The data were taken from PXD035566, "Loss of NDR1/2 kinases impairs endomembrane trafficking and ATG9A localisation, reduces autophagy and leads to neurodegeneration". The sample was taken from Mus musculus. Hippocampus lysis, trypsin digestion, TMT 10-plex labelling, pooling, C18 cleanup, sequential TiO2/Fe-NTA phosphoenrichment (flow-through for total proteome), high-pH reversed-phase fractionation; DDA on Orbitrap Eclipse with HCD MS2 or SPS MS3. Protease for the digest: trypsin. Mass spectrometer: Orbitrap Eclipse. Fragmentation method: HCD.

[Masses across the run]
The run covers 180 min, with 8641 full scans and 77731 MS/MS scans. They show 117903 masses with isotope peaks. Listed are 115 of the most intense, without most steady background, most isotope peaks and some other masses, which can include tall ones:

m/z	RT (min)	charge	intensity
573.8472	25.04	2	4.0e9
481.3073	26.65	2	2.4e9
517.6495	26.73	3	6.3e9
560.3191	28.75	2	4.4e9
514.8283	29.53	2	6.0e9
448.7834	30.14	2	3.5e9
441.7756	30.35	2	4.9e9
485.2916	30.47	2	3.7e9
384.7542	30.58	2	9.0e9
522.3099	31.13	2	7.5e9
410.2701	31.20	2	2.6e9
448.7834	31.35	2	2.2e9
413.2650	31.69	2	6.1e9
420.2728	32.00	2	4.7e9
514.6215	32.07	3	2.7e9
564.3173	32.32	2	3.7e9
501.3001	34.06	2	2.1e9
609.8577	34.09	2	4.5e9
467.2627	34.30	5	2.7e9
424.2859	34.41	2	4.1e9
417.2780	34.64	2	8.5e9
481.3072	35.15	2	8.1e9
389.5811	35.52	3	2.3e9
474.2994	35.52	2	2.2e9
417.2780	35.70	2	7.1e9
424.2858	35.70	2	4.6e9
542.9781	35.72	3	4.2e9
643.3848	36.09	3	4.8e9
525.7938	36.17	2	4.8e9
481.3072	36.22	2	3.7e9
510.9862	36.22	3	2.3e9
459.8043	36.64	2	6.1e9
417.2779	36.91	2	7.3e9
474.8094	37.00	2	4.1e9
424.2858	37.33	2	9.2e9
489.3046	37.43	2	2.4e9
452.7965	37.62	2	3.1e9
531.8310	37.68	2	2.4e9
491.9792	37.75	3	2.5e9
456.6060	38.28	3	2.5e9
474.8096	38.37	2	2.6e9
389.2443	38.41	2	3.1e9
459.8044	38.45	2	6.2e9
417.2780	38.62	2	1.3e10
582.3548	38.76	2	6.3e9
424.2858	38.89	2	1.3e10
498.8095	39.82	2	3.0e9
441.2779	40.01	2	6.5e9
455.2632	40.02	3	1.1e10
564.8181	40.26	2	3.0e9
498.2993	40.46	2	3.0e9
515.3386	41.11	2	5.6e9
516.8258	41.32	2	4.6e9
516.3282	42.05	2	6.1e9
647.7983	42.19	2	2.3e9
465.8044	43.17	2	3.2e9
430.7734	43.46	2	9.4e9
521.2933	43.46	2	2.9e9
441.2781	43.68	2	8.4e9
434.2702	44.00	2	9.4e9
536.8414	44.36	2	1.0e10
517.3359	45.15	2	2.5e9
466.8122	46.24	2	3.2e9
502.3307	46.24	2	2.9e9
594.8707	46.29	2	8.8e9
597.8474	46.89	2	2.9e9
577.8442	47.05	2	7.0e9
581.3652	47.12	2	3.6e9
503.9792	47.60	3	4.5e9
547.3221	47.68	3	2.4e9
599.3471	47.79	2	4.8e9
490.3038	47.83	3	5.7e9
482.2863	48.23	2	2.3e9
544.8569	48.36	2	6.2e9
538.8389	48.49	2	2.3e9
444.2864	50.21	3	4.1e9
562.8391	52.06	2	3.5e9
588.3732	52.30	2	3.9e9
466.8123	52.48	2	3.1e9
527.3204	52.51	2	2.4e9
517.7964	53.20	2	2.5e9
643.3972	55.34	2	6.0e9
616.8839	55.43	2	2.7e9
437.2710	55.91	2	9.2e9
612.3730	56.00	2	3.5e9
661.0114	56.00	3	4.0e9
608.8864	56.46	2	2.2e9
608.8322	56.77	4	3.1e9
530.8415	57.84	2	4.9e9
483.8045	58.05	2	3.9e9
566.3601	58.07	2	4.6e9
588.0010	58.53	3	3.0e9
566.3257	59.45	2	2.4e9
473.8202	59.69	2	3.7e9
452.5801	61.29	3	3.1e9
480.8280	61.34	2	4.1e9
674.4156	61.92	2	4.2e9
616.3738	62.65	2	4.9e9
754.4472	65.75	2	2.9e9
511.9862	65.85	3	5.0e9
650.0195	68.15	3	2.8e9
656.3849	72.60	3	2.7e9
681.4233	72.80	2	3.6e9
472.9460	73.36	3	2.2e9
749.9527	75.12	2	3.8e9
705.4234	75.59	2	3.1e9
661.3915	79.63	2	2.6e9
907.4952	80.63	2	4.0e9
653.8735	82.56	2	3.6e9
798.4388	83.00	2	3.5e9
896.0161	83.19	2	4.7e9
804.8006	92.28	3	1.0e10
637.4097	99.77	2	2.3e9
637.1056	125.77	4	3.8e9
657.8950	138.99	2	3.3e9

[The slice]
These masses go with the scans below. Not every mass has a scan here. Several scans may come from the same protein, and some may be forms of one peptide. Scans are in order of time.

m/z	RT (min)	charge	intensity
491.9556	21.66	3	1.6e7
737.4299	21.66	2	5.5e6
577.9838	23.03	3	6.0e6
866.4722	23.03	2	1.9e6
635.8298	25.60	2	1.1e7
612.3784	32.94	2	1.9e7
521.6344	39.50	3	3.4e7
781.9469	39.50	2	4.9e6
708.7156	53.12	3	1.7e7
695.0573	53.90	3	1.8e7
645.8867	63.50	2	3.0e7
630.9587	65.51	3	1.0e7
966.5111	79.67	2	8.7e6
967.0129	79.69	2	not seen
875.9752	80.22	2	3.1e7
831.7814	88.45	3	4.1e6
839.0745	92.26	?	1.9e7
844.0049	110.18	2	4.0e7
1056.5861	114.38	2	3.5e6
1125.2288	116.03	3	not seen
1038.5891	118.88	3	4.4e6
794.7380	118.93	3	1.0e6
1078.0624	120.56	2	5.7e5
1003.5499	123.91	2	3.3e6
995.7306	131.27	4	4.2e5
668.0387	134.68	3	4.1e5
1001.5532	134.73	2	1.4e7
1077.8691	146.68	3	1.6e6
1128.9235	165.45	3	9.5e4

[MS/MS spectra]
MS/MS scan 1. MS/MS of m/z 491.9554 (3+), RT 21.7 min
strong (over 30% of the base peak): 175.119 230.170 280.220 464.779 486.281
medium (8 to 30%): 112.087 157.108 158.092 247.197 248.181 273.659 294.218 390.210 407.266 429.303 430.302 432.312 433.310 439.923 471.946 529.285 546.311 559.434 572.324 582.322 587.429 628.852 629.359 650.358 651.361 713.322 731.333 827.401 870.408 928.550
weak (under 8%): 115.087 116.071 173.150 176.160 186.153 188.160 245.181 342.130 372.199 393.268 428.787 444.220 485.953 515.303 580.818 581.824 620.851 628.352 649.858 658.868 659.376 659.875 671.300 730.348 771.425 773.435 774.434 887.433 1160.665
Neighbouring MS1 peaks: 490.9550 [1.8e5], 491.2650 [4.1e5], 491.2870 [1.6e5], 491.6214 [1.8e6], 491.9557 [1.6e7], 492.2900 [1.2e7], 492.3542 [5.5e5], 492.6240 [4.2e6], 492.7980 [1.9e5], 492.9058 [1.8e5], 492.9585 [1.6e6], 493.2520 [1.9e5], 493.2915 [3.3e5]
Peptide: [TMT6plex]-K[TMT6plex]PEDTNRR - very strong
Identified fragments: 112.09 (imm. R-NH3), 157.11 (y1-H2O), 158.09 (y1-NH3), 175.12 (y1), 230.17 (intact tag), 273.66 (y4 2+), 294.22 (b1 2+), 342.13 (PED internal), 372.20 (TNR internal), 407.27 (b3 2+), 444.22 (y7 2+), 464.78 (b4 2+), 485.95 (prec-H2O 3+), 486.28 (prec-NH3 3+), 515.30 (b5 2+), 529.29 (y4-NH3), 546.31 (y4), 559.43 (a1), 572.32 (b6 2+), 587.43 (b1), 713.32 (PEDTNR internal), 870.41 (y7-NH3), 887.43 (y7), 928.55 (b4)

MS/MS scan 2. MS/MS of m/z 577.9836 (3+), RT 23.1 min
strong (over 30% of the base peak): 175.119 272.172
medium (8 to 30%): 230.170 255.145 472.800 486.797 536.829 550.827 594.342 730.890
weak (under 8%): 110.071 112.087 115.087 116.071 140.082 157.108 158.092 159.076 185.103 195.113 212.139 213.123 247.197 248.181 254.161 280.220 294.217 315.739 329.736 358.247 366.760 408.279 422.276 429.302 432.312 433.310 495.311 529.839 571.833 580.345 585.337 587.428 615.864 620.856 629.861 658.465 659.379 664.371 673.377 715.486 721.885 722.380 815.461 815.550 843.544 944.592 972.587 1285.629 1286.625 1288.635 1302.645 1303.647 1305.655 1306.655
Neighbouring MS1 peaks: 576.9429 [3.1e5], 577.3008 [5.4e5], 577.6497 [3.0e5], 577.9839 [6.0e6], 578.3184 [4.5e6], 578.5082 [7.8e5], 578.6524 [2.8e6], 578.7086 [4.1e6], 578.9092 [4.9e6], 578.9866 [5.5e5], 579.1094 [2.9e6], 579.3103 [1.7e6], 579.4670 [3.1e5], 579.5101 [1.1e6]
Peptide: [TMT6plex]-K[TMT6plex]AGQEQSASDPR - very strong
Identified fragments: 112.09 (imm. R-NH3), 157.11 (y1-H2O), 158.09 (y1-NH3), 159.08 (SA internal), 175.12 (y1), 230.17 (intact tag), 254.16 (y2-H2O), 255.15 (y2-NH3), 272.17 (y2), 294.22 (b1 2+), 329.74 (b2 2+), 358.25 (b3 2+), 422.28 (b4 2+), 486.80 (b5 2+), 550.83 (b6 2+), 585.34 (b7-H2O 2+), 587.43 (b1), 594.34 (b7 2+), 620.86 (b8-H2O 2+), 629.86 (b8 2+), 658.47 (b2), 664.37 (b9-H2O 2+), 673.38 (b9 2+), 715.49 (b3), 721.89 (b10-H2O 2+), 722.38 (b10-NH3 2+), 730.89 (b10 2+), 815.55 (a4), 843.54 (b4), 944.59 (a5), 972.59 (b5)

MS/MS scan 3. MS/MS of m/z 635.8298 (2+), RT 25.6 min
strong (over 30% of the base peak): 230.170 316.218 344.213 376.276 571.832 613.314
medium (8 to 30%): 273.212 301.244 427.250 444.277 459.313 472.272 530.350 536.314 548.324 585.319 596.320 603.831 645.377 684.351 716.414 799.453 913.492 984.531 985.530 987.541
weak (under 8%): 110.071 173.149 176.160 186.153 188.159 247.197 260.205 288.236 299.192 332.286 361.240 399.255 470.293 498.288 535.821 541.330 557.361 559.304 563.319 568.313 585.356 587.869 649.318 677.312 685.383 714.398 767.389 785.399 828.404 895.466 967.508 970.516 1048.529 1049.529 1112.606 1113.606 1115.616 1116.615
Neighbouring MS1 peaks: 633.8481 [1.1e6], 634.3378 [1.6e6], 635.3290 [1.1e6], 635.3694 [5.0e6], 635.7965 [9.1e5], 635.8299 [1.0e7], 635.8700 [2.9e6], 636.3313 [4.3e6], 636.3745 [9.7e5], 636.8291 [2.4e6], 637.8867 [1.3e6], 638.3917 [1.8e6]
Peptide: [TMT6plex]-NM[Oxidation]ADAM[Oxidation]K[TMT6plex] - strong
Identified fragments: 230.17 (intact tag), 316.22 (a1), 344.21 (b1), 376.28 (y1), 427.25 (b2-CH4SO), 459.31 (y2-CH4SO), 498.29 (b3-CH4SO), 530.35 (y3-CH4SO), 603.83 (prec-CH4SO 2+), 613.31 (b4-CH4SO), 645.38 (y4-CH4SO), 649.32 (a4), 677.31 (b4), 684.35 (b5-CH4SO), 716.41 (y5-CH4SO)

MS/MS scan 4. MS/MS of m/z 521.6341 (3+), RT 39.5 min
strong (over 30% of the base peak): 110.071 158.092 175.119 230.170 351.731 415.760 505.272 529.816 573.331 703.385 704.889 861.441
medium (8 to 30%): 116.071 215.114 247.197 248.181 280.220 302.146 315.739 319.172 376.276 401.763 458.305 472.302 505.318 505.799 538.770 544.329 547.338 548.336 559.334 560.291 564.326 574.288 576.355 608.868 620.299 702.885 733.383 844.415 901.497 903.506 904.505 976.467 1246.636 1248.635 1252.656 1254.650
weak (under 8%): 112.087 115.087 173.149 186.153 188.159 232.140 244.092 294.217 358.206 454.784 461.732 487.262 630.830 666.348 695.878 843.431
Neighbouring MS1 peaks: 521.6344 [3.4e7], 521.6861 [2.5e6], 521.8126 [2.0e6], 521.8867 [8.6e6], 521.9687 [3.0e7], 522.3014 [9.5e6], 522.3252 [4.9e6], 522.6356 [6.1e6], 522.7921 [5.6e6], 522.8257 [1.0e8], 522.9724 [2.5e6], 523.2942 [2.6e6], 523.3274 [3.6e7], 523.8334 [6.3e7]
Peptide: [TMT6plex]-K[TMT6plex]DQLDSVSGR - very strong
Identified fragments: 112.09 (imm. R-NH3), 158.09 (y1-NH3), 175.12 (y1), 215.11 (y2-NH3), 230.17 (intact tag), 232.14 (y2), 244.09 (DQ internal), 294.22 (b1 2+), 302.15 (y3-NH3), 319.17 (y3), 351.73 (b2 2+), 415.76 (b3 2+), 472.30 (b4 2+), 487.26 (y5-H2O), 505.27 (y5), 529.82 (b5 2+), 564.33 (b6-H2O 2+), 573.33 (b6 2+), 620.30 (y6), 733.38 (y7), 843.43 (y8-H2O), 844.42 (y8-NH3), 861.44 (y8), 976.47 (y9)

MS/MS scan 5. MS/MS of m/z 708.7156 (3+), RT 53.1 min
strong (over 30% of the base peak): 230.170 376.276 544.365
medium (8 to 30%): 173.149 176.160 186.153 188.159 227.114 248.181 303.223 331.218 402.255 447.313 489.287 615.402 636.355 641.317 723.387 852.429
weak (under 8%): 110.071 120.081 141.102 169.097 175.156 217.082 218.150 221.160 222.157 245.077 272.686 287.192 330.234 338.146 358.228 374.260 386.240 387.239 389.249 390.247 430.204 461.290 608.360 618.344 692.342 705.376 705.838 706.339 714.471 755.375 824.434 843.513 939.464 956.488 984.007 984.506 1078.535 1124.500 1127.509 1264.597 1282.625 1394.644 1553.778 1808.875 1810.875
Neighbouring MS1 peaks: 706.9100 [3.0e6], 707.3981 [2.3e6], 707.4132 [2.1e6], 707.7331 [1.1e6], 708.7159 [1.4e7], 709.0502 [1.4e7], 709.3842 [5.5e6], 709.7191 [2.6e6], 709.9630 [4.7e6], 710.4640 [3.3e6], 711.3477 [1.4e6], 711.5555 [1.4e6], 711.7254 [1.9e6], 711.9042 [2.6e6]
Peptide: [TMT6plex]-TASFSESRADEVAPAK[TMT6plex] - very strong
Identified fragments: 120.08 (imm. F), 141.10 (AP-CO internal), 169.10 (AP internal), 217.08 (SE internal), 230.17 (intact tag), 245.08 (DE internal), 272.69 (y3 2+), 303.22 (a1), 331.22 (b1), 374.26 (a2), 376.28 (y1), 402.26 (b2), 430.20 (SRAD internal), 447.31 (y2), 461.29 (a3), 489.29 (b3), 544.37 (y3), 608.36 (a4), 615.40 (y4), 618.34 (b4-H2O), 636.36 (b4), 641.32 (b10 2+), 705.38 (b5-H2O), 705.84 (b11 2+), 706.34 (b11 2+ isotope), 714.47 (y5), 723.39 (b5), 755.38 (b12 2+), 824.43 (a6), 843.51 (y6), 852.43 (b6), 939.46 (b7), 1078.54 (b8-NH3), 1264.60 (b10-NH3)

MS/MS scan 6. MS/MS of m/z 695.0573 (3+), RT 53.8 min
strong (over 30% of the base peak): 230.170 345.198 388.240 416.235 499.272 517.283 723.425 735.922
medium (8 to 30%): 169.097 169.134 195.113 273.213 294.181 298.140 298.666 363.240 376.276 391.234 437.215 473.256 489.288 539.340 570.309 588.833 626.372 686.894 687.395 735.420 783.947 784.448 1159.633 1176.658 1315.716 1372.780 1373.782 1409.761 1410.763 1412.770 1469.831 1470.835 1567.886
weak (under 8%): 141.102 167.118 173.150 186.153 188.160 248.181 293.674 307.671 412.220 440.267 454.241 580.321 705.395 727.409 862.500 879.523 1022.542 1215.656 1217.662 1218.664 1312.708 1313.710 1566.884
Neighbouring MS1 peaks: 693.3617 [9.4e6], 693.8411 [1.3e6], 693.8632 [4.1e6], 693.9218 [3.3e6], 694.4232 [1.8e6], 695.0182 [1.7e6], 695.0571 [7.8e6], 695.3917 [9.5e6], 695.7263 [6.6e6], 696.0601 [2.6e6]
Peptide: [TMT6plex]-DATPPPVPAERPSYK[TMT6plex] - very strong
Identified fragments: 141.10 (PA-CO internal), 167.12 (PP-CO internal), 169.10 (PA internal), 195.11 (PP internal), 230.17 (intact tag), 294.18 (PPV internal), 298.14 (PAE internal), 345.20 (b1), 376.28 (y1), 388.24 (a2), 391.23 (PPPV internal), 416.24 (b2), 440.27 (y5 2+), 454.24 (PAER internal), 489.29 (a3), 499.27 (b3-H2O), 517.28 (b3), 539.34 (y2), 580.32 (y8-NH3 2+), 588.83 (y8 2+), 626.37 (y3), 686.89 (y10 2+), 687.40 (y10 2+ isotope), 723.43 (y4), 735.42 (y11 2+), 735.92 (y11 2+ isotope), 783.95 (y12 2+), 784.45 (y12 2+ isotope), 862.50 (y5-NH3), 879.52 (y5), 1159.63 (y8-NH3), 1176.66 (y8), 1372.78 (y10), 1373.78 (y10 isotope), 1469.83 (y11), 1470.84 (y11 isotope), 1566.88 (y12), 1567.89 (y12 isotope)

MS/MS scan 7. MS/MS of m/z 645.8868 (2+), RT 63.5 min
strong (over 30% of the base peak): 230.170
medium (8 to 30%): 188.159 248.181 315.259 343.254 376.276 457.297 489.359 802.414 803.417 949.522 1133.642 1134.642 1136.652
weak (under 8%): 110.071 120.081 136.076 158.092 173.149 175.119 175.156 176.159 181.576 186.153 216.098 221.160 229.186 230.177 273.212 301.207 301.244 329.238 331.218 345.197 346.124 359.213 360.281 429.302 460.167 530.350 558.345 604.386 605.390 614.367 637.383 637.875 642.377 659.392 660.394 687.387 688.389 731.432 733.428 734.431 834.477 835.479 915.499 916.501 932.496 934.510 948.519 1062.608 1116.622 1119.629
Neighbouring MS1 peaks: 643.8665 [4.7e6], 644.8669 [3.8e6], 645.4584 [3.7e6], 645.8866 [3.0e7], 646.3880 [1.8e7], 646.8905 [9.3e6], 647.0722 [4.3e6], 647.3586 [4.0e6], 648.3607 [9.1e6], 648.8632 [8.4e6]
Peptide: [TMT6plex]-LNTEDIK[TMT6plex] - very strong
Identified fragments: 230.17 (intact tag), 315.26 (a1), 343.25 (b1), 346.12 (TED internal), 376.28 (y1), 429.30 (a2), 457.30 (b2), 460.17 (NTED internal), 489.36 (y2), 530.35 (a3), 558.35 (b3), 604.39 (y3), 659.39 (a4), 687.39 (b4), 733.43 (y4), 802.41 (b5), 834.48 (y5), 915.50 (b6), 948.52 (y6)

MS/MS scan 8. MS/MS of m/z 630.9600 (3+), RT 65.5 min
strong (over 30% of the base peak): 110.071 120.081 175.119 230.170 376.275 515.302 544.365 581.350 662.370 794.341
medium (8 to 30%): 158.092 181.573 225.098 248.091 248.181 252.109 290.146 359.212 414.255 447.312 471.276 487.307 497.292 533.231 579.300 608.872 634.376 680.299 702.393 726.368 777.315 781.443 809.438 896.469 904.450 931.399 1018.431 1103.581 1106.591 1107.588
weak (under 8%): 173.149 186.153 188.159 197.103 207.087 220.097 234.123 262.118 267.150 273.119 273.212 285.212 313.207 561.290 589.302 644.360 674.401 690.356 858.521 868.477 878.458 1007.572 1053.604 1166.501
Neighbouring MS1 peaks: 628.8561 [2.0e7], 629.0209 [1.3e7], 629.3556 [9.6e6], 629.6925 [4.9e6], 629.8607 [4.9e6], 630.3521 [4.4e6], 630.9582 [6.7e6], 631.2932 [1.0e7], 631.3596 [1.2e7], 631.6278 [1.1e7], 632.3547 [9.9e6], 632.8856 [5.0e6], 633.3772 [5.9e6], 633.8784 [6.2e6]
Peptide: [TMT6plex]-M[Oxidation]TTFFSHNFNEDR - very strong
Identified fragments: 110.07 (imm. H), 120.08 (imm. F), 158.09 (y1-NH3), 175.12 (y1), 230.17 (intact tag), 273.12 (y2-NH3), 290.15 (y2), 414.26 (b2-CH4SO), 515.30 (b3-CH4SO), 533.23 (y4), 561.29 (b3-H2O), 579.30 (b3), 662.37 (b4-CH4SO), 680.30 (y5), 726.37 (b4), 777.32 (y6-NH3), 794.34 (y6), 809.44 (b5-CH4SO), 896.47 (b6-CH4SO), 931.40 (y7), 1018.43 (y8)

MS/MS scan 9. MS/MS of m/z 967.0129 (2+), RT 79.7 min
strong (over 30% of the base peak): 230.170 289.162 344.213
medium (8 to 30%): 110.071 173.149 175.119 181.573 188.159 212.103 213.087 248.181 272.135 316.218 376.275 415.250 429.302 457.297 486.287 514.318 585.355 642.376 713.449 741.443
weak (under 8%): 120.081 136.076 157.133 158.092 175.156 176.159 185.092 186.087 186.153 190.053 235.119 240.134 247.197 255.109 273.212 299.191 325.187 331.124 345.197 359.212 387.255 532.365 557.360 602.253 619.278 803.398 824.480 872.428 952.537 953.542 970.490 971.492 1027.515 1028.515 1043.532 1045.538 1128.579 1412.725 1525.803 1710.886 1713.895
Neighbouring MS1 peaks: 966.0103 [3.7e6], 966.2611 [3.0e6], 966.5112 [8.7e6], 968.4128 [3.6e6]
Peptide: [TMT6plex]-NIGAGVM[Oxidation]QIAISQDNR at M+1 - very strong
Identified fragments: 158.09 (y1-NH3), 175.12 (y1), 186.09 (GAG internal), 230.17 (intact tag), 272.14 (y2-NH3), 289.16 (y2), 316.22 (a1), 331.12 (SQD internal), 344.21 (b1), 429.30 (a2), 457.30 (b2), 514.32 (b3), 557.36 (a4), 585.36 (b4), 602.25 (y5-NH3), 619.28 (y5), 642.38 (b5), 713.45 (a6), 741.44 (b6), 803.40 (y7), 824.48 (b7-CH4SO), 952.54 (b8-CH4SO), 953.54 (b8-CH4SO isotope), 1027.52 (y9-NH3), 1028.52 (y9-NH3 isotope)

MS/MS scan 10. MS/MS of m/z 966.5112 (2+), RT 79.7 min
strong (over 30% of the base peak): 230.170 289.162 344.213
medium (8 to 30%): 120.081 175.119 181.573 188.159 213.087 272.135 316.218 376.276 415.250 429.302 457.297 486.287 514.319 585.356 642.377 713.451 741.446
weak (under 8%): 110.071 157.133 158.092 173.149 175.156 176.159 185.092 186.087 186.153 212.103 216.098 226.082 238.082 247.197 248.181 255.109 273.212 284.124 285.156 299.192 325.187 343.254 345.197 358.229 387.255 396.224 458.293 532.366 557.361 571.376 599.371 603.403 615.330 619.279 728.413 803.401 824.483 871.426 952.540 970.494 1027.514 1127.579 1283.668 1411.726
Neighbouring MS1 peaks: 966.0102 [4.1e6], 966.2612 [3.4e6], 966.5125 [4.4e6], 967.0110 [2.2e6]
Peptide: [TMT6plex]-NIGAGVM[Oxidation]QIAISQDNR - very strong
Identified fragments: 158.09 (y1-NH3), 175.12 (y1), 186.09 (GAG internal), 230.17 (intact tag), 272.14 (y2-NH3), 285.16 (GAGV internal), 289.16 (y2), 316.22 (a1), 344.21 (b1), 429.30 (a2), 457.30 (b2), 514.32 (b3), 557.36 (a4), 585.36 (b4), 619.28 (y5), 642.38 (b5), 713.45 (a6), 741.45 (b6), 803.40 (y7), 824.48 (b7-CH4SO), 952.54 (b8-CH4SO), 1027.51 (y9-NH3), 1127.58 (y10-CH4SO), 1283.67 (y12-CH4SO), 1411.73 (y14-CH4SO)

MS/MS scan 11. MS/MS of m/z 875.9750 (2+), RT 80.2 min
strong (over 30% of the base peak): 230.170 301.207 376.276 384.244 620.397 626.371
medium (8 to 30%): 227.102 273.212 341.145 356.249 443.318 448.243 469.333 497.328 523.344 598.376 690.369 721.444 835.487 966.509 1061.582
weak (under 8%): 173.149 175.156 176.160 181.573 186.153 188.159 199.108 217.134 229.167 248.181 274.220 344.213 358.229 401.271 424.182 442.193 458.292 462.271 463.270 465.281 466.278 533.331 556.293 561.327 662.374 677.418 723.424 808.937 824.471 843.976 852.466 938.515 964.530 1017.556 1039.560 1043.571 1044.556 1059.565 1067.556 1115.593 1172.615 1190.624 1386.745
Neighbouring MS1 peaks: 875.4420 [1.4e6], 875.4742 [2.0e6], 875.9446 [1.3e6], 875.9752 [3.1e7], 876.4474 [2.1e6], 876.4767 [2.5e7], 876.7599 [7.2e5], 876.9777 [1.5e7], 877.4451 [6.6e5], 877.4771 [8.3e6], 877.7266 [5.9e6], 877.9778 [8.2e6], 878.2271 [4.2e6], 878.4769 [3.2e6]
Peptide: [TMT6plex]-AM[Oxidation]LEPENTPFK[TMT6plex] - very strong
Identified fragments: 230.17 (intact tag), 273.21 (a1), 301.21 (b1), 341.15 (PEN internal), 376.28 (y1), 384.24 (b2-CH4SO), 442.19 (PENT internal), 448.24 (b2), 497.33 (b3-CH4SO), 523.34 (y2), 533.33 (a3), 561.33 (b3), 620.40 (y3), 626.37 (b4-CH4SO), 662.37 (a4), 690.37 (b4), 721.44 (y4), 723.42 (b5-CH4SO), 835.49 (y5), 843.98 (prec-CH4SO 2+), 852.47 (b6-CH4SO), 964.53 (y6), 966.51 (b7-CH4SO), 1043.57 (y7-H2O), 1044.56 (y7-NH3), 1061.58 (y7), 1067.56 (b8-CH4SO), 1172.62 (y8-H2O), 1190.62 (y8), 1386.75 (y10-CH4SO)

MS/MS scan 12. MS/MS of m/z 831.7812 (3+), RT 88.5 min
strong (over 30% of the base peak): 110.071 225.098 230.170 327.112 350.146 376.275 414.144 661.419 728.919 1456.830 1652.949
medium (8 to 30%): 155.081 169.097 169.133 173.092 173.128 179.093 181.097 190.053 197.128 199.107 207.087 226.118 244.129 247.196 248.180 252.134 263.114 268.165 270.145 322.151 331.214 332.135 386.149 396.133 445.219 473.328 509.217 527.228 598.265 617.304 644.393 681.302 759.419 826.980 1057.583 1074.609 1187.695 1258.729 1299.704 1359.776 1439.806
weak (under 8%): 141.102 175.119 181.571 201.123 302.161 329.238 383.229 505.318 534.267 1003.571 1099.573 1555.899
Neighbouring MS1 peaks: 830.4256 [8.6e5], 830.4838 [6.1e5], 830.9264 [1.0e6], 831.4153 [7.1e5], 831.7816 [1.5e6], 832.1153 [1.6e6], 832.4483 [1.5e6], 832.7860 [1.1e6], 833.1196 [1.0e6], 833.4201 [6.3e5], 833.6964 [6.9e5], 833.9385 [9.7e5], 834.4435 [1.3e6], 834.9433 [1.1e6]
Peptide: [Acetyl]-M[Oxidation]HSLATAAPVPTALAQVDREK[TMT6plex] - very strong
Identified fragments: 110.07 (imm. H), 141.10 (AP-CO internal), 155.08 (AT-H2O internal), 169.10 (AP internal), 169.13 (PV-CO internal), 173.09 (AT internal), 173.13 (SL-CO internal), 181.10 (PT-H2O internal), 190.05 (b1), 197.13 (PV internal), 199.11 (PT internal), 201.12 (SL internal), 207.09 (HS-H2O internal), 225.10 (HS internal), 226.12 (ATA-H2O internal), 230.17 (intact tag), 244.13 (ATA internal), 252.13 (PTA-H2O internal), 263.11 (b2-CH4SO), 268.17 (APV internal), 270.15 (PTA internal), 327.11 (b2), 331.21 (y3 2+), 350.15 (b3-CH4SO), 376.28 (y1), 383.23 (PTAL internal), 386.15 (a3), 396.13 (b3-H2O), 414.14 (b3), 505.32 (y2), 509.22 (b4-H2O), 527.23 (b4), 534.27 (b5-CH4SO), 598.27 (b5), 644.39 (y3-NH3), 661.42 (y3), 681.30 (b6-H2O), 728.92 (y11 2+), 759.42 (y4-NH3), 826.98 (y13 2+), 1003.57 (y6), 1057.58 (y7-NH3), 1074.61 (y7), 1187.70 (y8), 1258.73 (y9), 1359.78 (y10), 1439.81 (y11-NH3), 1456.83 (y11), 1555.90 (y12), 1652.95 (y13)

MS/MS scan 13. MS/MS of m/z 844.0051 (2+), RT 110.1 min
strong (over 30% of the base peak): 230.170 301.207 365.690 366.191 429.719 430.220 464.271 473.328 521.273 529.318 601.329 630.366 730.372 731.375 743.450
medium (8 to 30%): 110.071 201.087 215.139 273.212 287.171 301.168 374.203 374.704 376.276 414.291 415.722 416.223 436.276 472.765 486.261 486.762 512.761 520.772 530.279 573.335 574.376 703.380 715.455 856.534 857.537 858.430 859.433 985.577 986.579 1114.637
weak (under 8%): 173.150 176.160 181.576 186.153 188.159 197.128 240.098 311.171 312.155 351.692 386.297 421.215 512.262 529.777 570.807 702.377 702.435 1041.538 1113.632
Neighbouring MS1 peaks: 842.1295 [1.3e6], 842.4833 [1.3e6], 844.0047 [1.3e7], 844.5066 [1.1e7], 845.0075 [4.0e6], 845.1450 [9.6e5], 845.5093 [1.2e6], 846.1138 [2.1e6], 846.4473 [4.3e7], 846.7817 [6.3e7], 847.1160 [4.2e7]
Peptide: [TMT6plex]-ALDTLLEQTPK[TMT6plex] - very strong
Identified fragments: 230.17 (intact tag), 273.21 (a1), 301.21 (b1), 376.28 (y1), 386.30 (a2), 414.29 (b2), 464.27 (y6-NH3 2+), 473.33 (y2), 529.32 (b3), 574.38 (y3), 630.37 (b4), 702.44 (y4), 715.46 (a5), 743.45 (b5), 856.53 (b6), 985.58 (b7), 1113.63 (b8)

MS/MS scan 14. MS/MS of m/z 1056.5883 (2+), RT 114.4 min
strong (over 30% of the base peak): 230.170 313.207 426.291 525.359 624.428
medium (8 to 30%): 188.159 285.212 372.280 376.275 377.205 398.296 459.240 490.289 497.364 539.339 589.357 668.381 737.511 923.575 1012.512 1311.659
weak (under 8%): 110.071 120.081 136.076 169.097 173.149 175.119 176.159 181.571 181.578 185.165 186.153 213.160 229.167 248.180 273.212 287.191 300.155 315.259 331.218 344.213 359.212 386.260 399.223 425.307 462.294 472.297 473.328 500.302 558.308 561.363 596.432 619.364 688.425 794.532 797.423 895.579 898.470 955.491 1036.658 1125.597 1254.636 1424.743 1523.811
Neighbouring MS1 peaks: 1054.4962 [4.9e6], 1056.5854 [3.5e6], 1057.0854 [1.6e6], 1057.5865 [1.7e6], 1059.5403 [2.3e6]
Peptide: [TMT6plex]-M[Oxidation]IVVLGEIGGTEEYK[TMT6plex] - very strong
Identified fragments: 136.08 (imm. Y), 230.17 (intact tag), 300.16 (LGE internal), 376.28 (y1), 377.21 (b1), 399.22 (VLGE internal), 426.29 (b2-CH4SO), 462.29 (a2), 490.29 (b2), 525.36 (b3-CH4SO), 539.34 (y2), 561.36 (a3), 589.36 (b3), 624.43 (b4-CH4SO), 668.38 (y3), 688.43 (b4), 737.51 (b5-CH4SO), 794.53 (b6-CH4SO), 797.42 (y4), 898.47 (y5), 923.58 (b7-CH4SO), 955.49 (y6), 1012.51 (y7), 1036.66 (b8-CH4SO), 1125.60 (y8), 1254.64 (y9), 1311.66 (y10), 1424.74 (y11), 1523.81 (y12)

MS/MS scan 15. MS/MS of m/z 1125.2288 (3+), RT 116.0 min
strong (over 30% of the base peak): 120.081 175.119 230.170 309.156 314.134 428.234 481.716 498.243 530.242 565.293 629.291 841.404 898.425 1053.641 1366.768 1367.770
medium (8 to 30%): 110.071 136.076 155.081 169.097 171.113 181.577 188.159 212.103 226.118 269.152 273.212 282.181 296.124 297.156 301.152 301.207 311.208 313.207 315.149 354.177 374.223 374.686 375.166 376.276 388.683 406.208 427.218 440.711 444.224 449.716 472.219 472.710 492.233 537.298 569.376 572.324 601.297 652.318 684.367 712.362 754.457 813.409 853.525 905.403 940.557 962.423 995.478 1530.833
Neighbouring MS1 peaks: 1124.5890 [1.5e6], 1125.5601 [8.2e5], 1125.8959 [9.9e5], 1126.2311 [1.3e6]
Peptide: [TMT6plex]-M[Oxidation]DHFEGPPPNYVNTYPTDLSVGAGPAILR - strong
Identified fragments: 110.07 (imm. H), 120.08 (imm. F), 136.08 (imm. Y), 175.12 (y1), 226.12 (AGP internal), 230.17 (intact tag), 282.18 (PAI internal), 296.12 (PTD-H2O internal), 297.16 (AGPA internal), 309.16 (PPN internal), 314.13 (PTD internal), 315.15 (b3 2+), 375.17 (PNY internal), 388.68 (b4 2+), 406.21 (PPPN internal), 427.22 (PTDL internal), 428.23 (b2-CH4SO), 472.22 (PPNY internal), 472.71 (b6-H2O 2+), 481.72 (b6 2+), 492.23 (b2), 530.24 (b7 2+), 565.29 (b3-CH4SO), 569.38 (y5), 601.30 (a3), 629.29 (b3), 712.36 (b4-CH4SO), 754.46 (y8), 841.40 (b5-CH4SO), 853.53 (y9), 898.43 (b6-CH4SO), 905.40 (b5), 940.56 (y10), 962.42 (b6), 995.48 (b7-CH4SO), 1053.64 (y11), 1366.77 (y14), 1367.77 (y14 isotope)

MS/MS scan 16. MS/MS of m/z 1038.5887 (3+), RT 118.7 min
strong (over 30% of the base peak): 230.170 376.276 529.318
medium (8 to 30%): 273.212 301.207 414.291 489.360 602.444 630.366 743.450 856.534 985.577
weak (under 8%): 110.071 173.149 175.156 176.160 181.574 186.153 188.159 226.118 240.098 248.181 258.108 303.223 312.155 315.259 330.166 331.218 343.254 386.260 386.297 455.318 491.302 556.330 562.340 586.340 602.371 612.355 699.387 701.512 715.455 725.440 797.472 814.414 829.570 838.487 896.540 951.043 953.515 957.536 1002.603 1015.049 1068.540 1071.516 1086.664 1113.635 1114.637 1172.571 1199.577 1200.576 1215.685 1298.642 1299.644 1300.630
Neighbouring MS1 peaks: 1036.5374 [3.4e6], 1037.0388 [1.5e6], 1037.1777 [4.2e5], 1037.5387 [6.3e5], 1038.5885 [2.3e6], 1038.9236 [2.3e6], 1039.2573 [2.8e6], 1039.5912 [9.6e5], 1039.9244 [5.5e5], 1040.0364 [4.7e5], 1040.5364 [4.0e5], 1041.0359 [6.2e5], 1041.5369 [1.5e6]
Against scan 13, the neutral mass is about 1426.75 Da heavier. Shared peaks include that scan's b2, b3, b4, b5, b6, b7, b8 and y1.
Peptide: [TMT6plex]-ALDTLLEQTPK[TMT6plex]EDDEQQVIIK[TMT6plex] - very strong
Identified fragments: 230.17 (intact tag), 240.10 (EQ-H2O internal), 258.11 (EQ internal), 273.21 (a1), 301.21 (b1), 312.16 (LDT-H2O internal), 330.17 (LDT internal), 376.28 (y1), 386.30 (a2), 414.29 (b2), 455.32 (PK[TMT6plex] internal), 489.36 (y2), 529.32 (b3), 602.37 (a4), 602.44 (y3), 612.36 (b4-H2O), 630.37 (b4), 699.39 (PK[TMT6plex]ED internal), 701.51 (y4), 715.46 (a5), 725.44 (b5-H2O), 743.45 (b5), 814.41 (PK[TMT6plex]EDD internal), 829.57 (y5), 856.53 (b6), 985.58 (b7), 1086.66 (y7), 1113.64 (b8), 1114.64 (b8 isotope)

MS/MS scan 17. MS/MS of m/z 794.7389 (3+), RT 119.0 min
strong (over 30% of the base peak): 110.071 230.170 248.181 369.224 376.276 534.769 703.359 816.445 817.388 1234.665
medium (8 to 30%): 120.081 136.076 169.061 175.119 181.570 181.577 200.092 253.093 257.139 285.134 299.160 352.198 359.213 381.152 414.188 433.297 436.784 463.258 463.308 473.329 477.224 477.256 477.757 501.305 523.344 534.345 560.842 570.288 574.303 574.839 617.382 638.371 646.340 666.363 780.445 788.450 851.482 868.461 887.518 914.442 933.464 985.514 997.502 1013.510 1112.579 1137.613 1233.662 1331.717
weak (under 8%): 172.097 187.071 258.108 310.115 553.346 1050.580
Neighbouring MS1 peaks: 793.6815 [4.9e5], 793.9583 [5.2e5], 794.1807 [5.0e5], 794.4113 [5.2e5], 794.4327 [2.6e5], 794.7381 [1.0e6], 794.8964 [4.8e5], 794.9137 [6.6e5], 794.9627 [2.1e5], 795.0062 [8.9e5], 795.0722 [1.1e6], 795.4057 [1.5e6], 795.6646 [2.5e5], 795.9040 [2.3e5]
Peptide: [TMT6plex]-EWTGLHDAFVETEDFK[TMT6plex] - very strong
Identified fragments: 110.07 (imm. H), 120.08 (imm. F), 230.17 (intact tag), 359.21 (b1), 376.28 (y1), 477.26 (b6 2+), 477.76 (b6 2+ isotope), 523.34 (y2), 534.77 (b7 2+), 570.29 (b8 2+), 638.37 (y3), 646.34 (b3), 703.36 (b4), 788.45 (a5), 816.45 (b5), 868.46 (y5), 997.50 (y6)

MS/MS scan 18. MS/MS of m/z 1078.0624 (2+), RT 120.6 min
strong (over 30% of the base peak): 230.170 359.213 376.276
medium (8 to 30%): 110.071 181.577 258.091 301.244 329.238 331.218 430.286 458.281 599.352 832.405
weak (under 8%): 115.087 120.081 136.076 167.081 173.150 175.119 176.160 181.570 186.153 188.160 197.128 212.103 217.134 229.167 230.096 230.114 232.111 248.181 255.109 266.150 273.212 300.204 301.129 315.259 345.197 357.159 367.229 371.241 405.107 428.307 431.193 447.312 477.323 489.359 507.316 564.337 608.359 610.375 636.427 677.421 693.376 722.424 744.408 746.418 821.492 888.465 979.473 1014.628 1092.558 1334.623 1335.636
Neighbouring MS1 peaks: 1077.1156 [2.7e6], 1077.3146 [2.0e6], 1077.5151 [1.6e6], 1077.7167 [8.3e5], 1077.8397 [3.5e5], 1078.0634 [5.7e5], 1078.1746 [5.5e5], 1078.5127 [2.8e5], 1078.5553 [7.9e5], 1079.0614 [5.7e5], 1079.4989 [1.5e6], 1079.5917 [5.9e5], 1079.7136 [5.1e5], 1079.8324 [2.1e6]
Peptide: [TMT6plex]-EVPFADLSNM[Oxidation]EIGMK[TMT6plex] - very strong
Identified fragments: 120.08 (imm. F), 230.17 (intact tag), 331.22 (a1), 359.21 (b1), 376.28 (y1), 430.29 (a2), 431.19 (PFAD internal), 458.28 (b2), 507.32 (y2), 564.34 (y3), 677.42 (y4), 888.47 (b6)
Likely also present: [TMT6plex]-VVC[Carbamidomethyl]EDFLQDVSASTK[TMT6plex] (2+, m/z 1078.57): 428.31 (b2), 477.32 (y2), 722.42 (y5), 821.49 (y6), 832.41 (b5), 979.47 (b6), 1092.56 (b7), 1335.64 (b9)

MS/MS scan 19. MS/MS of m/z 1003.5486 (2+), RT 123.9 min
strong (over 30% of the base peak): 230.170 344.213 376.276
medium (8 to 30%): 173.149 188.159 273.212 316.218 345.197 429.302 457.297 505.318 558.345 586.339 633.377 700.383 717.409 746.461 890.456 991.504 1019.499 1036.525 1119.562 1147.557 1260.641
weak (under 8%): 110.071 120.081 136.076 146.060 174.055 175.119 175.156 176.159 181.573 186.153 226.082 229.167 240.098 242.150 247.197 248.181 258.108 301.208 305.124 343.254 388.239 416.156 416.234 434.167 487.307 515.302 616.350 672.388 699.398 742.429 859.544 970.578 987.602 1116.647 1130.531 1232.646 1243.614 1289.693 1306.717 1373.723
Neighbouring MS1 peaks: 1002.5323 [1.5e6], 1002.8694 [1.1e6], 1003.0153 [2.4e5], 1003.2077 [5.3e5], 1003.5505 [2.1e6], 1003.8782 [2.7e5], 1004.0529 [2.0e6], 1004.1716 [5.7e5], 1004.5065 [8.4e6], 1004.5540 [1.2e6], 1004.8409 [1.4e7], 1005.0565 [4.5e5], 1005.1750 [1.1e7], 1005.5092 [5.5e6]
Peptide: [TMT6plex]-NLENW[Trp->Kynurenin]EQILQEK[TMT6plex] - strong
Identified fragments: 230.17 (intact tag), 240.10 (EQ-H2O internal), 242.15 (QI internal), 258.11 (EQ internal), 305.12 (NW[Trp->Kynurenin] internal), 316.22 (a1), 344.21 (b1), 376.28 (y1), 416.16 (ENW[Trp->Kynurenin]-H2O internal), 429.30 (a2), 434.17 (ENW[Trp->Kynurenin] internal), 457.30 (b2), 487.31 (y2-H2O), 505.32 (y2), 558.35 (a3), 586.34 (b3), 616.35 (y3-NH3), 633.38 (y3), 672.39 (a4), 700.38 (b4), 746.46 (y4), 859.54 (y5), 890.46 (b5), 970.58 (y6-NH3), 987.60 (y6), 991.50 (a6), 1019.50 (b6), 1116.65 (y7), 1119.56 (a7), 1130.53 (b7-NH3), 1147.56 (b7), 1232.65 (a8), 1243.61 (b8-NH3), 1260.64 (b8), 1289.69 (y8-NH3), 1306.72 (y8), 1373.72 (b9)

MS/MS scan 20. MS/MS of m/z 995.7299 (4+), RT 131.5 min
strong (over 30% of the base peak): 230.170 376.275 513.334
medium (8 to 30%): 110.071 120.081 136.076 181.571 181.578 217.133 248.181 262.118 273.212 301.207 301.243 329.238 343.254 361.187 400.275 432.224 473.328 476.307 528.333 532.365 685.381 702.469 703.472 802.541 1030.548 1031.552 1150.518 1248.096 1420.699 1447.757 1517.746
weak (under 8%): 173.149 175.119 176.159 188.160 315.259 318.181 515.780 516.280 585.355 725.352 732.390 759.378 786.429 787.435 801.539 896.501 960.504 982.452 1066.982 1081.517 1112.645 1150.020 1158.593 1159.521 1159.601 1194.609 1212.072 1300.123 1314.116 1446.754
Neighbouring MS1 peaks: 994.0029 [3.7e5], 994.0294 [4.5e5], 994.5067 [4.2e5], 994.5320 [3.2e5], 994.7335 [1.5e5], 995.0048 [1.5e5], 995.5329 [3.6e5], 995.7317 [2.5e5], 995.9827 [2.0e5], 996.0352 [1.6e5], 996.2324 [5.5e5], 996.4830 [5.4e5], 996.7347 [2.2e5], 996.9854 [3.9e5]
Peptide: [TMT6plex]-AVQGM[Oxidation]LDFDYVC[Carbamidomethyl]SRDEPSVAAMVYPFTGDHK[TMT6plex] - strong
Identified fragments: 110.07 (imm. H), 120.08 (imm. F), 136.08 (imm. Y), 230.17 (intact tag), 273.21 (a1), 301.21 (b1), 376.28 (y1), 400.28 (b2), 513.33 (y2), 515.78 (y7 2+), 516.28 (y7 2+ isotope), 528.33 (b3), 585.36 (b4), 685.38 (y4), 732.39 (b5), 786.43 (y5), 787.44 (y5 isotope), 896.50 (b7-CH4SO), 960.50 (b7), 1030.55 (y7), 1031.55 (y7 isotope), 1150.02 (b18-NH3 2+), 1150.52 (b18-NH3 2+ isotope), 1158.59 (b9-CH4SO), 1159.60 (b9-CH4SO isotope)

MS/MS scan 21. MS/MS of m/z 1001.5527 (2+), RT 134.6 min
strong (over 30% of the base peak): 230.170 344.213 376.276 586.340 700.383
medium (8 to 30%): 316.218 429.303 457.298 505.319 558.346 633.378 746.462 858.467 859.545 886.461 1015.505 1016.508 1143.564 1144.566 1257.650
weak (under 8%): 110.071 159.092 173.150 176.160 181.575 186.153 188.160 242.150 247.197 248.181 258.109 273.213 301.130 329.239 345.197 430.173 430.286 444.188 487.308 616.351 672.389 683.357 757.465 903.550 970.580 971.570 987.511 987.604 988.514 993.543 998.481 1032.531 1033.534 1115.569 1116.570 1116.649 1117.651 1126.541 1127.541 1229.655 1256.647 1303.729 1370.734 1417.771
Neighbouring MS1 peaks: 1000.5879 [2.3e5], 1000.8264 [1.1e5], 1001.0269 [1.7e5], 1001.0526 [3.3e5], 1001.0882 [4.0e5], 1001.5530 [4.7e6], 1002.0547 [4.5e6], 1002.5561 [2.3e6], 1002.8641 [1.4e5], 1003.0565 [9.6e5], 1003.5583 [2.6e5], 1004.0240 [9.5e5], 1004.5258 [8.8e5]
Against scan 19, this peptide measures about 3.99 Da lighter. The peaks in common include that scan's b4, y1, y2, y3, y4, y5, y6 and y7. Shifted by that mass: scan 19's b5 to 886.46, b6 to 1015.51, b7 to 1143.56, b8 to 1256.65.
Peptide: [TMT6plex]-NLENWEQILQEK[TMT6plex] - very strong
Identified fragments: 159.09 (imm. W), 230.17 (intact tag), 242.15 (QI internal), 258.11 (EQ internal), 301.13 (NW internal), 316.22 (a1), 344.21 (b1), 376.28 (y1), 429.30 (a2), 430.17 (ENW internal), 444.19 (WEQ internal), 457.30 (b2), 487.31 (y2-H2O), 505.32 (y2), 558.35 (a3), 586.34 (b3), 616.35 (y3-NH3), 633.38 (y3), 672.39 (a4), 683.36 (b4-NH3), 700.38 (b4), 746.46 (y4), 858.47 (a5), 859.55 (y5), 886.46 (b5), 970.58 (y6-NH3), 987.51 (a6), 987.60 (y6), 988.51 (a6 isotope), 998.48 (b6-NH3), 1015.51 (b6), 1016.51 (b6 isotope), 1115.57 (a7), 1116.57 (a7 isotope), 1116.65 (y7), 1126.54 (b7-NH3), 1127.54 (b7-NH3 isotope), 1143.56 (b7), 1144.57 (b7 isotope), 1256.65 (b8)

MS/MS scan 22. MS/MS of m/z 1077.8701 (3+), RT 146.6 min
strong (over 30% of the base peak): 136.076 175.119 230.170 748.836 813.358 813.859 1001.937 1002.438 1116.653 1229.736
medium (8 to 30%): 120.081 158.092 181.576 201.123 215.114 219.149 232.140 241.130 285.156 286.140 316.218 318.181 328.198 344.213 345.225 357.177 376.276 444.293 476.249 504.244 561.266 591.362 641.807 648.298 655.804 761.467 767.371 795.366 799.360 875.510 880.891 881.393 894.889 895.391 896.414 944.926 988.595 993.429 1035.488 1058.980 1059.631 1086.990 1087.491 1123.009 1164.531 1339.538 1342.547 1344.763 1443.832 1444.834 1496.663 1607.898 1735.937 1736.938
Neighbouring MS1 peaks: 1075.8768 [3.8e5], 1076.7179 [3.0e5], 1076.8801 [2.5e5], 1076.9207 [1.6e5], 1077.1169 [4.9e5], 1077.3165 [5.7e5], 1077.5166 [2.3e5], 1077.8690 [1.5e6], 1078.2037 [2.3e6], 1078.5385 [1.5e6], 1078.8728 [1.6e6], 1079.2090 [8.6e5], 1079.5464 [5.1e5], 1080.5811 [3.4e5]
Peptide: [TMT6plex]-NC[Carbamidomethyl]GSFTREEADEYVDIGALNGIFVLGR - very strong
Identified fragments: 120.08 (imm. F), 136.08 (imm. Y), 158.09 (y1-NH3), 175.12 (y1), 215.11 (y2-NH3), 230.17 (intact tag), 232.14 (y2), 285.16 (LNG internal), 286.14 (DIG internal), 316.22 (a1), 318.18 (GIF internal), 328.20 (y3-NH3), 344.21 (b1), 345.23 (y3), 357.18 (DIGA internal), 444.29 (y4), 476.25 (a2), 504.24 (b2), 561.27 (b3), 591.36 (y5), 648.30 (b4), 655.80 (b9 2+), 748.84 (b11 2+), 761.47 (y7), 767.37 (a5), 795.37 (b5), 813.36 (b12 2+), 813.86 (b12 2+ isotope), 875.51 (y8), 894.89 (b13 2+), 895.39 (b13 2+ isotope), 896.41 (b6), 988.60 (y9), 993.43 (b15-NH3 2+), 1001.94 (b15 2+), 1002.44 (b15 2+ isotope), 1035.49 (b7-NH3), 1059.63 (y10), 1086.99 (b17 2+), 1087.49 (b17 2+ isotope), 1116.65 (y11), 1164.53 (b8-NH3), 1229.74 (y12), 1344.76 (y13), 1443.83 (y14), 1444.83 (y14 isotope), 1496.66 (b11), 1735.94 (y16), 1736.94 (y16 isotope)

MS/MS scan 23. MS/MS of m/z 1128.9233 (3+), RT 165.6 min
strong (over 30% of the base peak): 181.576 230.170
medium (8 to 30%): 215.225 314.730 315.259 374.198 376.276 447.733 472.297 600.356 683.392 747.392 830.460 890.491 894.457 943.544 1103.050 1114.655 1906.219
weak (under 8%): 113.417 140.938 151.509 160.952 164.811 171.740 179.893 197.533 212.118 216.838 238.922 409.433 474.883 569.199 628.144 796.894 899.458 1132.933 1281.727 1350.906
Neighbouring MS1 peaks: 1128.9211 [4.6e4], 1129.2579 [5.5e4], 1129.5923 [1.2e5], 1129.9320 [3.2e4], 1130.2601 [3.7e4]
Peptide: [TMT6plex]-LEQM[Oxidation]FLVALADTVATTSTELDENRDK[TMT6plex] - weak
Identified fragments: 230.17 (intact tag), 315.26 (a1), 376.28 (y1), 472.30 (b2), 600.36 (b3), 683.39 (b4-CH4SO), 747.39 (b4), 830.46 (b5-CH4SO), 890.49 (y5), 894.46 (b5), 943.54 (b6-CH4SO)

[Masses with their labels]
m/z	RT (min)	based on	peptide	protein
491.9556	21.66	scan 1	[TMT6plex]-K[TMT6plex]PEDTNRR	Ilk
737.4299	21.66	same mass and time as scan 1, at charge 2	[TMT6plex]-K[TMT6plex]PEDTNRR	Ilk
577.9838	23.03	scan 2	[TMT6plex]-K[TMT6plex]AGQEQSASDPR	Dmxl2
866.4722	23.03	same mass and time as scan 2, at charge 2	[TMT6plex]-K[TMT6plex]AGQEQSASDPR	Dmxl2
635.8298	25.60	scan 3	[TMT6plex]-NM[Oxidation]ADAM[Oxidation]K[TMT6plex]	Acly
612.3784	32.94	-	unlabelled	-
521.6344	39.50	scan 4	[TMT6plex]-K[TMT6plex]DQLDSVSGR	Dmxl2
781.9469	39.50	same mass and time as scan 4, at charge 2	[TMT6plex]-K[TMT6plex]DQLDSVSGR	Dmxl2
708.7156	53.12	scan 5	[TMT6plex]-TASFSESRADEVAPAK[TMT6plex]	Acly
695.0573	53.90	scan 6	[TMT6plex]-DATPPPVPAERPSYK[TMT6plex]	Dmxl2
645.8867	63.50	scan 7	[TMT6plex]-LNTEDIK[TMT6plex]	Acly
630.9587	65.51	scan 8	[TMT6plex]-M[Oxidation]TTFFSHNFNEDR	Dmxl2
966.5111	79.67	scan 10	[TMT6plex]-NIGAGVM[Oxidation]QIAISQDNR	Dmxl2
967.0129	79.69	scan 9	[TMT6plex]-NIGAGVM[Oxidation]QIAISQDNR at M+1	Dmxl2
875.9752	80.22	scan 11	[TMT6plex]-AM[Oxidation]LEPENTPFK[TMT6plex]	Dmxl2
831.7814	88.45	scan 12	[Acetyl]-M[Oxidation]HSLATAAPVPTALAQVDREK[TMT6plex]	Cnot9
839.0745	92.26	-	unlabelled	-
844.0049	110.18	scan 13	[TMT6plex]-ALDTLLEQTPK[TMT6plex]	Dmxl2
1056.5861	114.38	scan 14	[TMT6plex]-M[Oxidation]IVVLGEIGGTEEYK[TMT6plex]	Acly
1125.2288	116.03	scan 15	[TMT6plex]-M[Oxidation]DHFEGPPPNYVNTYPTDLSVGAGPAILR	Dmxl2
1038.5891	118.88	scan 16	[TMT6plex]-ALDTLLEQTPK[TMT6plex]EDDEQQVIIK[TMT6plex]	Dmxl2
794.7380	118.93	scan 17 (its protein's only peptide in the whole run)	[TMT6plex]-EWTGLHDAFVETEDFK[TMT6plex]	Smpd2 (rests on one peptide)
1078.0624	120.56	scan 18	[TMT6plex]-EVPFADLSNM[Oxidation]EIGMK[TMT6plex]	Ilk
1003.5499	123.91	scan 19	[TMT6plex]-NLENW[Trp->Kynurenin]EQILQEK[TMT6plex]	Dmxl2
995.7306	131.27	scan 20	[TMT6plex]-AVQGM[Oxidation]LDFDYVC[Carbamidomethyl]SRDEPSVAAMVYPFTGDHK[TMT6plex]	Acly
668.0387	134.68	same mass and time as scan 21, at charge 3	[TMT6plex]-NLENWEQILQEK[TMT6plex]	Dmxl2
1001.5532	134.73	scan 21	[TMT6plex]-NLENWEQILQEK[TMT6plex]	Dmxl2
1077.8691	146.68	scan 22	[TMT6plex]-NC[Carbamidomethyl]GSFTREEADEYVDIGALNGIFVLGR	Acly
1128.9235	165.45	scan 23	[TMT6plex]-LEQM[Oxidation]FLVALADTVATTSTELDENRDK[TMT6plex] (uncertain)	Dmxl2, if the peptide is right

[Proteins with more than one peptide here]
- Scans 1 and 18: 2 peptides of Scaffold protein ILK (Ilk, O55222). These scans cover residues 364-371 and 389-403 of its 452 residues.
- Scans 2, 4, 6, 8, 9, 10, 11, 13, 15, 16, 19 and 21: 10 peptides of DmX-like protein 2 (Dmxl2, Q8BPN8). These scans cover residues 1690-1702, 1810-1830, 1920-1929, 2002-2013, 2427-2441, 2545-2585, 2588-2598 and 2988-3003 of its 3032 residues. Scan 23 may belong here too.
- Scans 3, 5, 7, 14, 20 and 22: 6 peptides of ATP-citrate synthase (Acly, Q91V92). These scans cover residues 160-166, 453-468, 498-528, 545-551, 702-716 and 1029-1055 of its 1091 residues.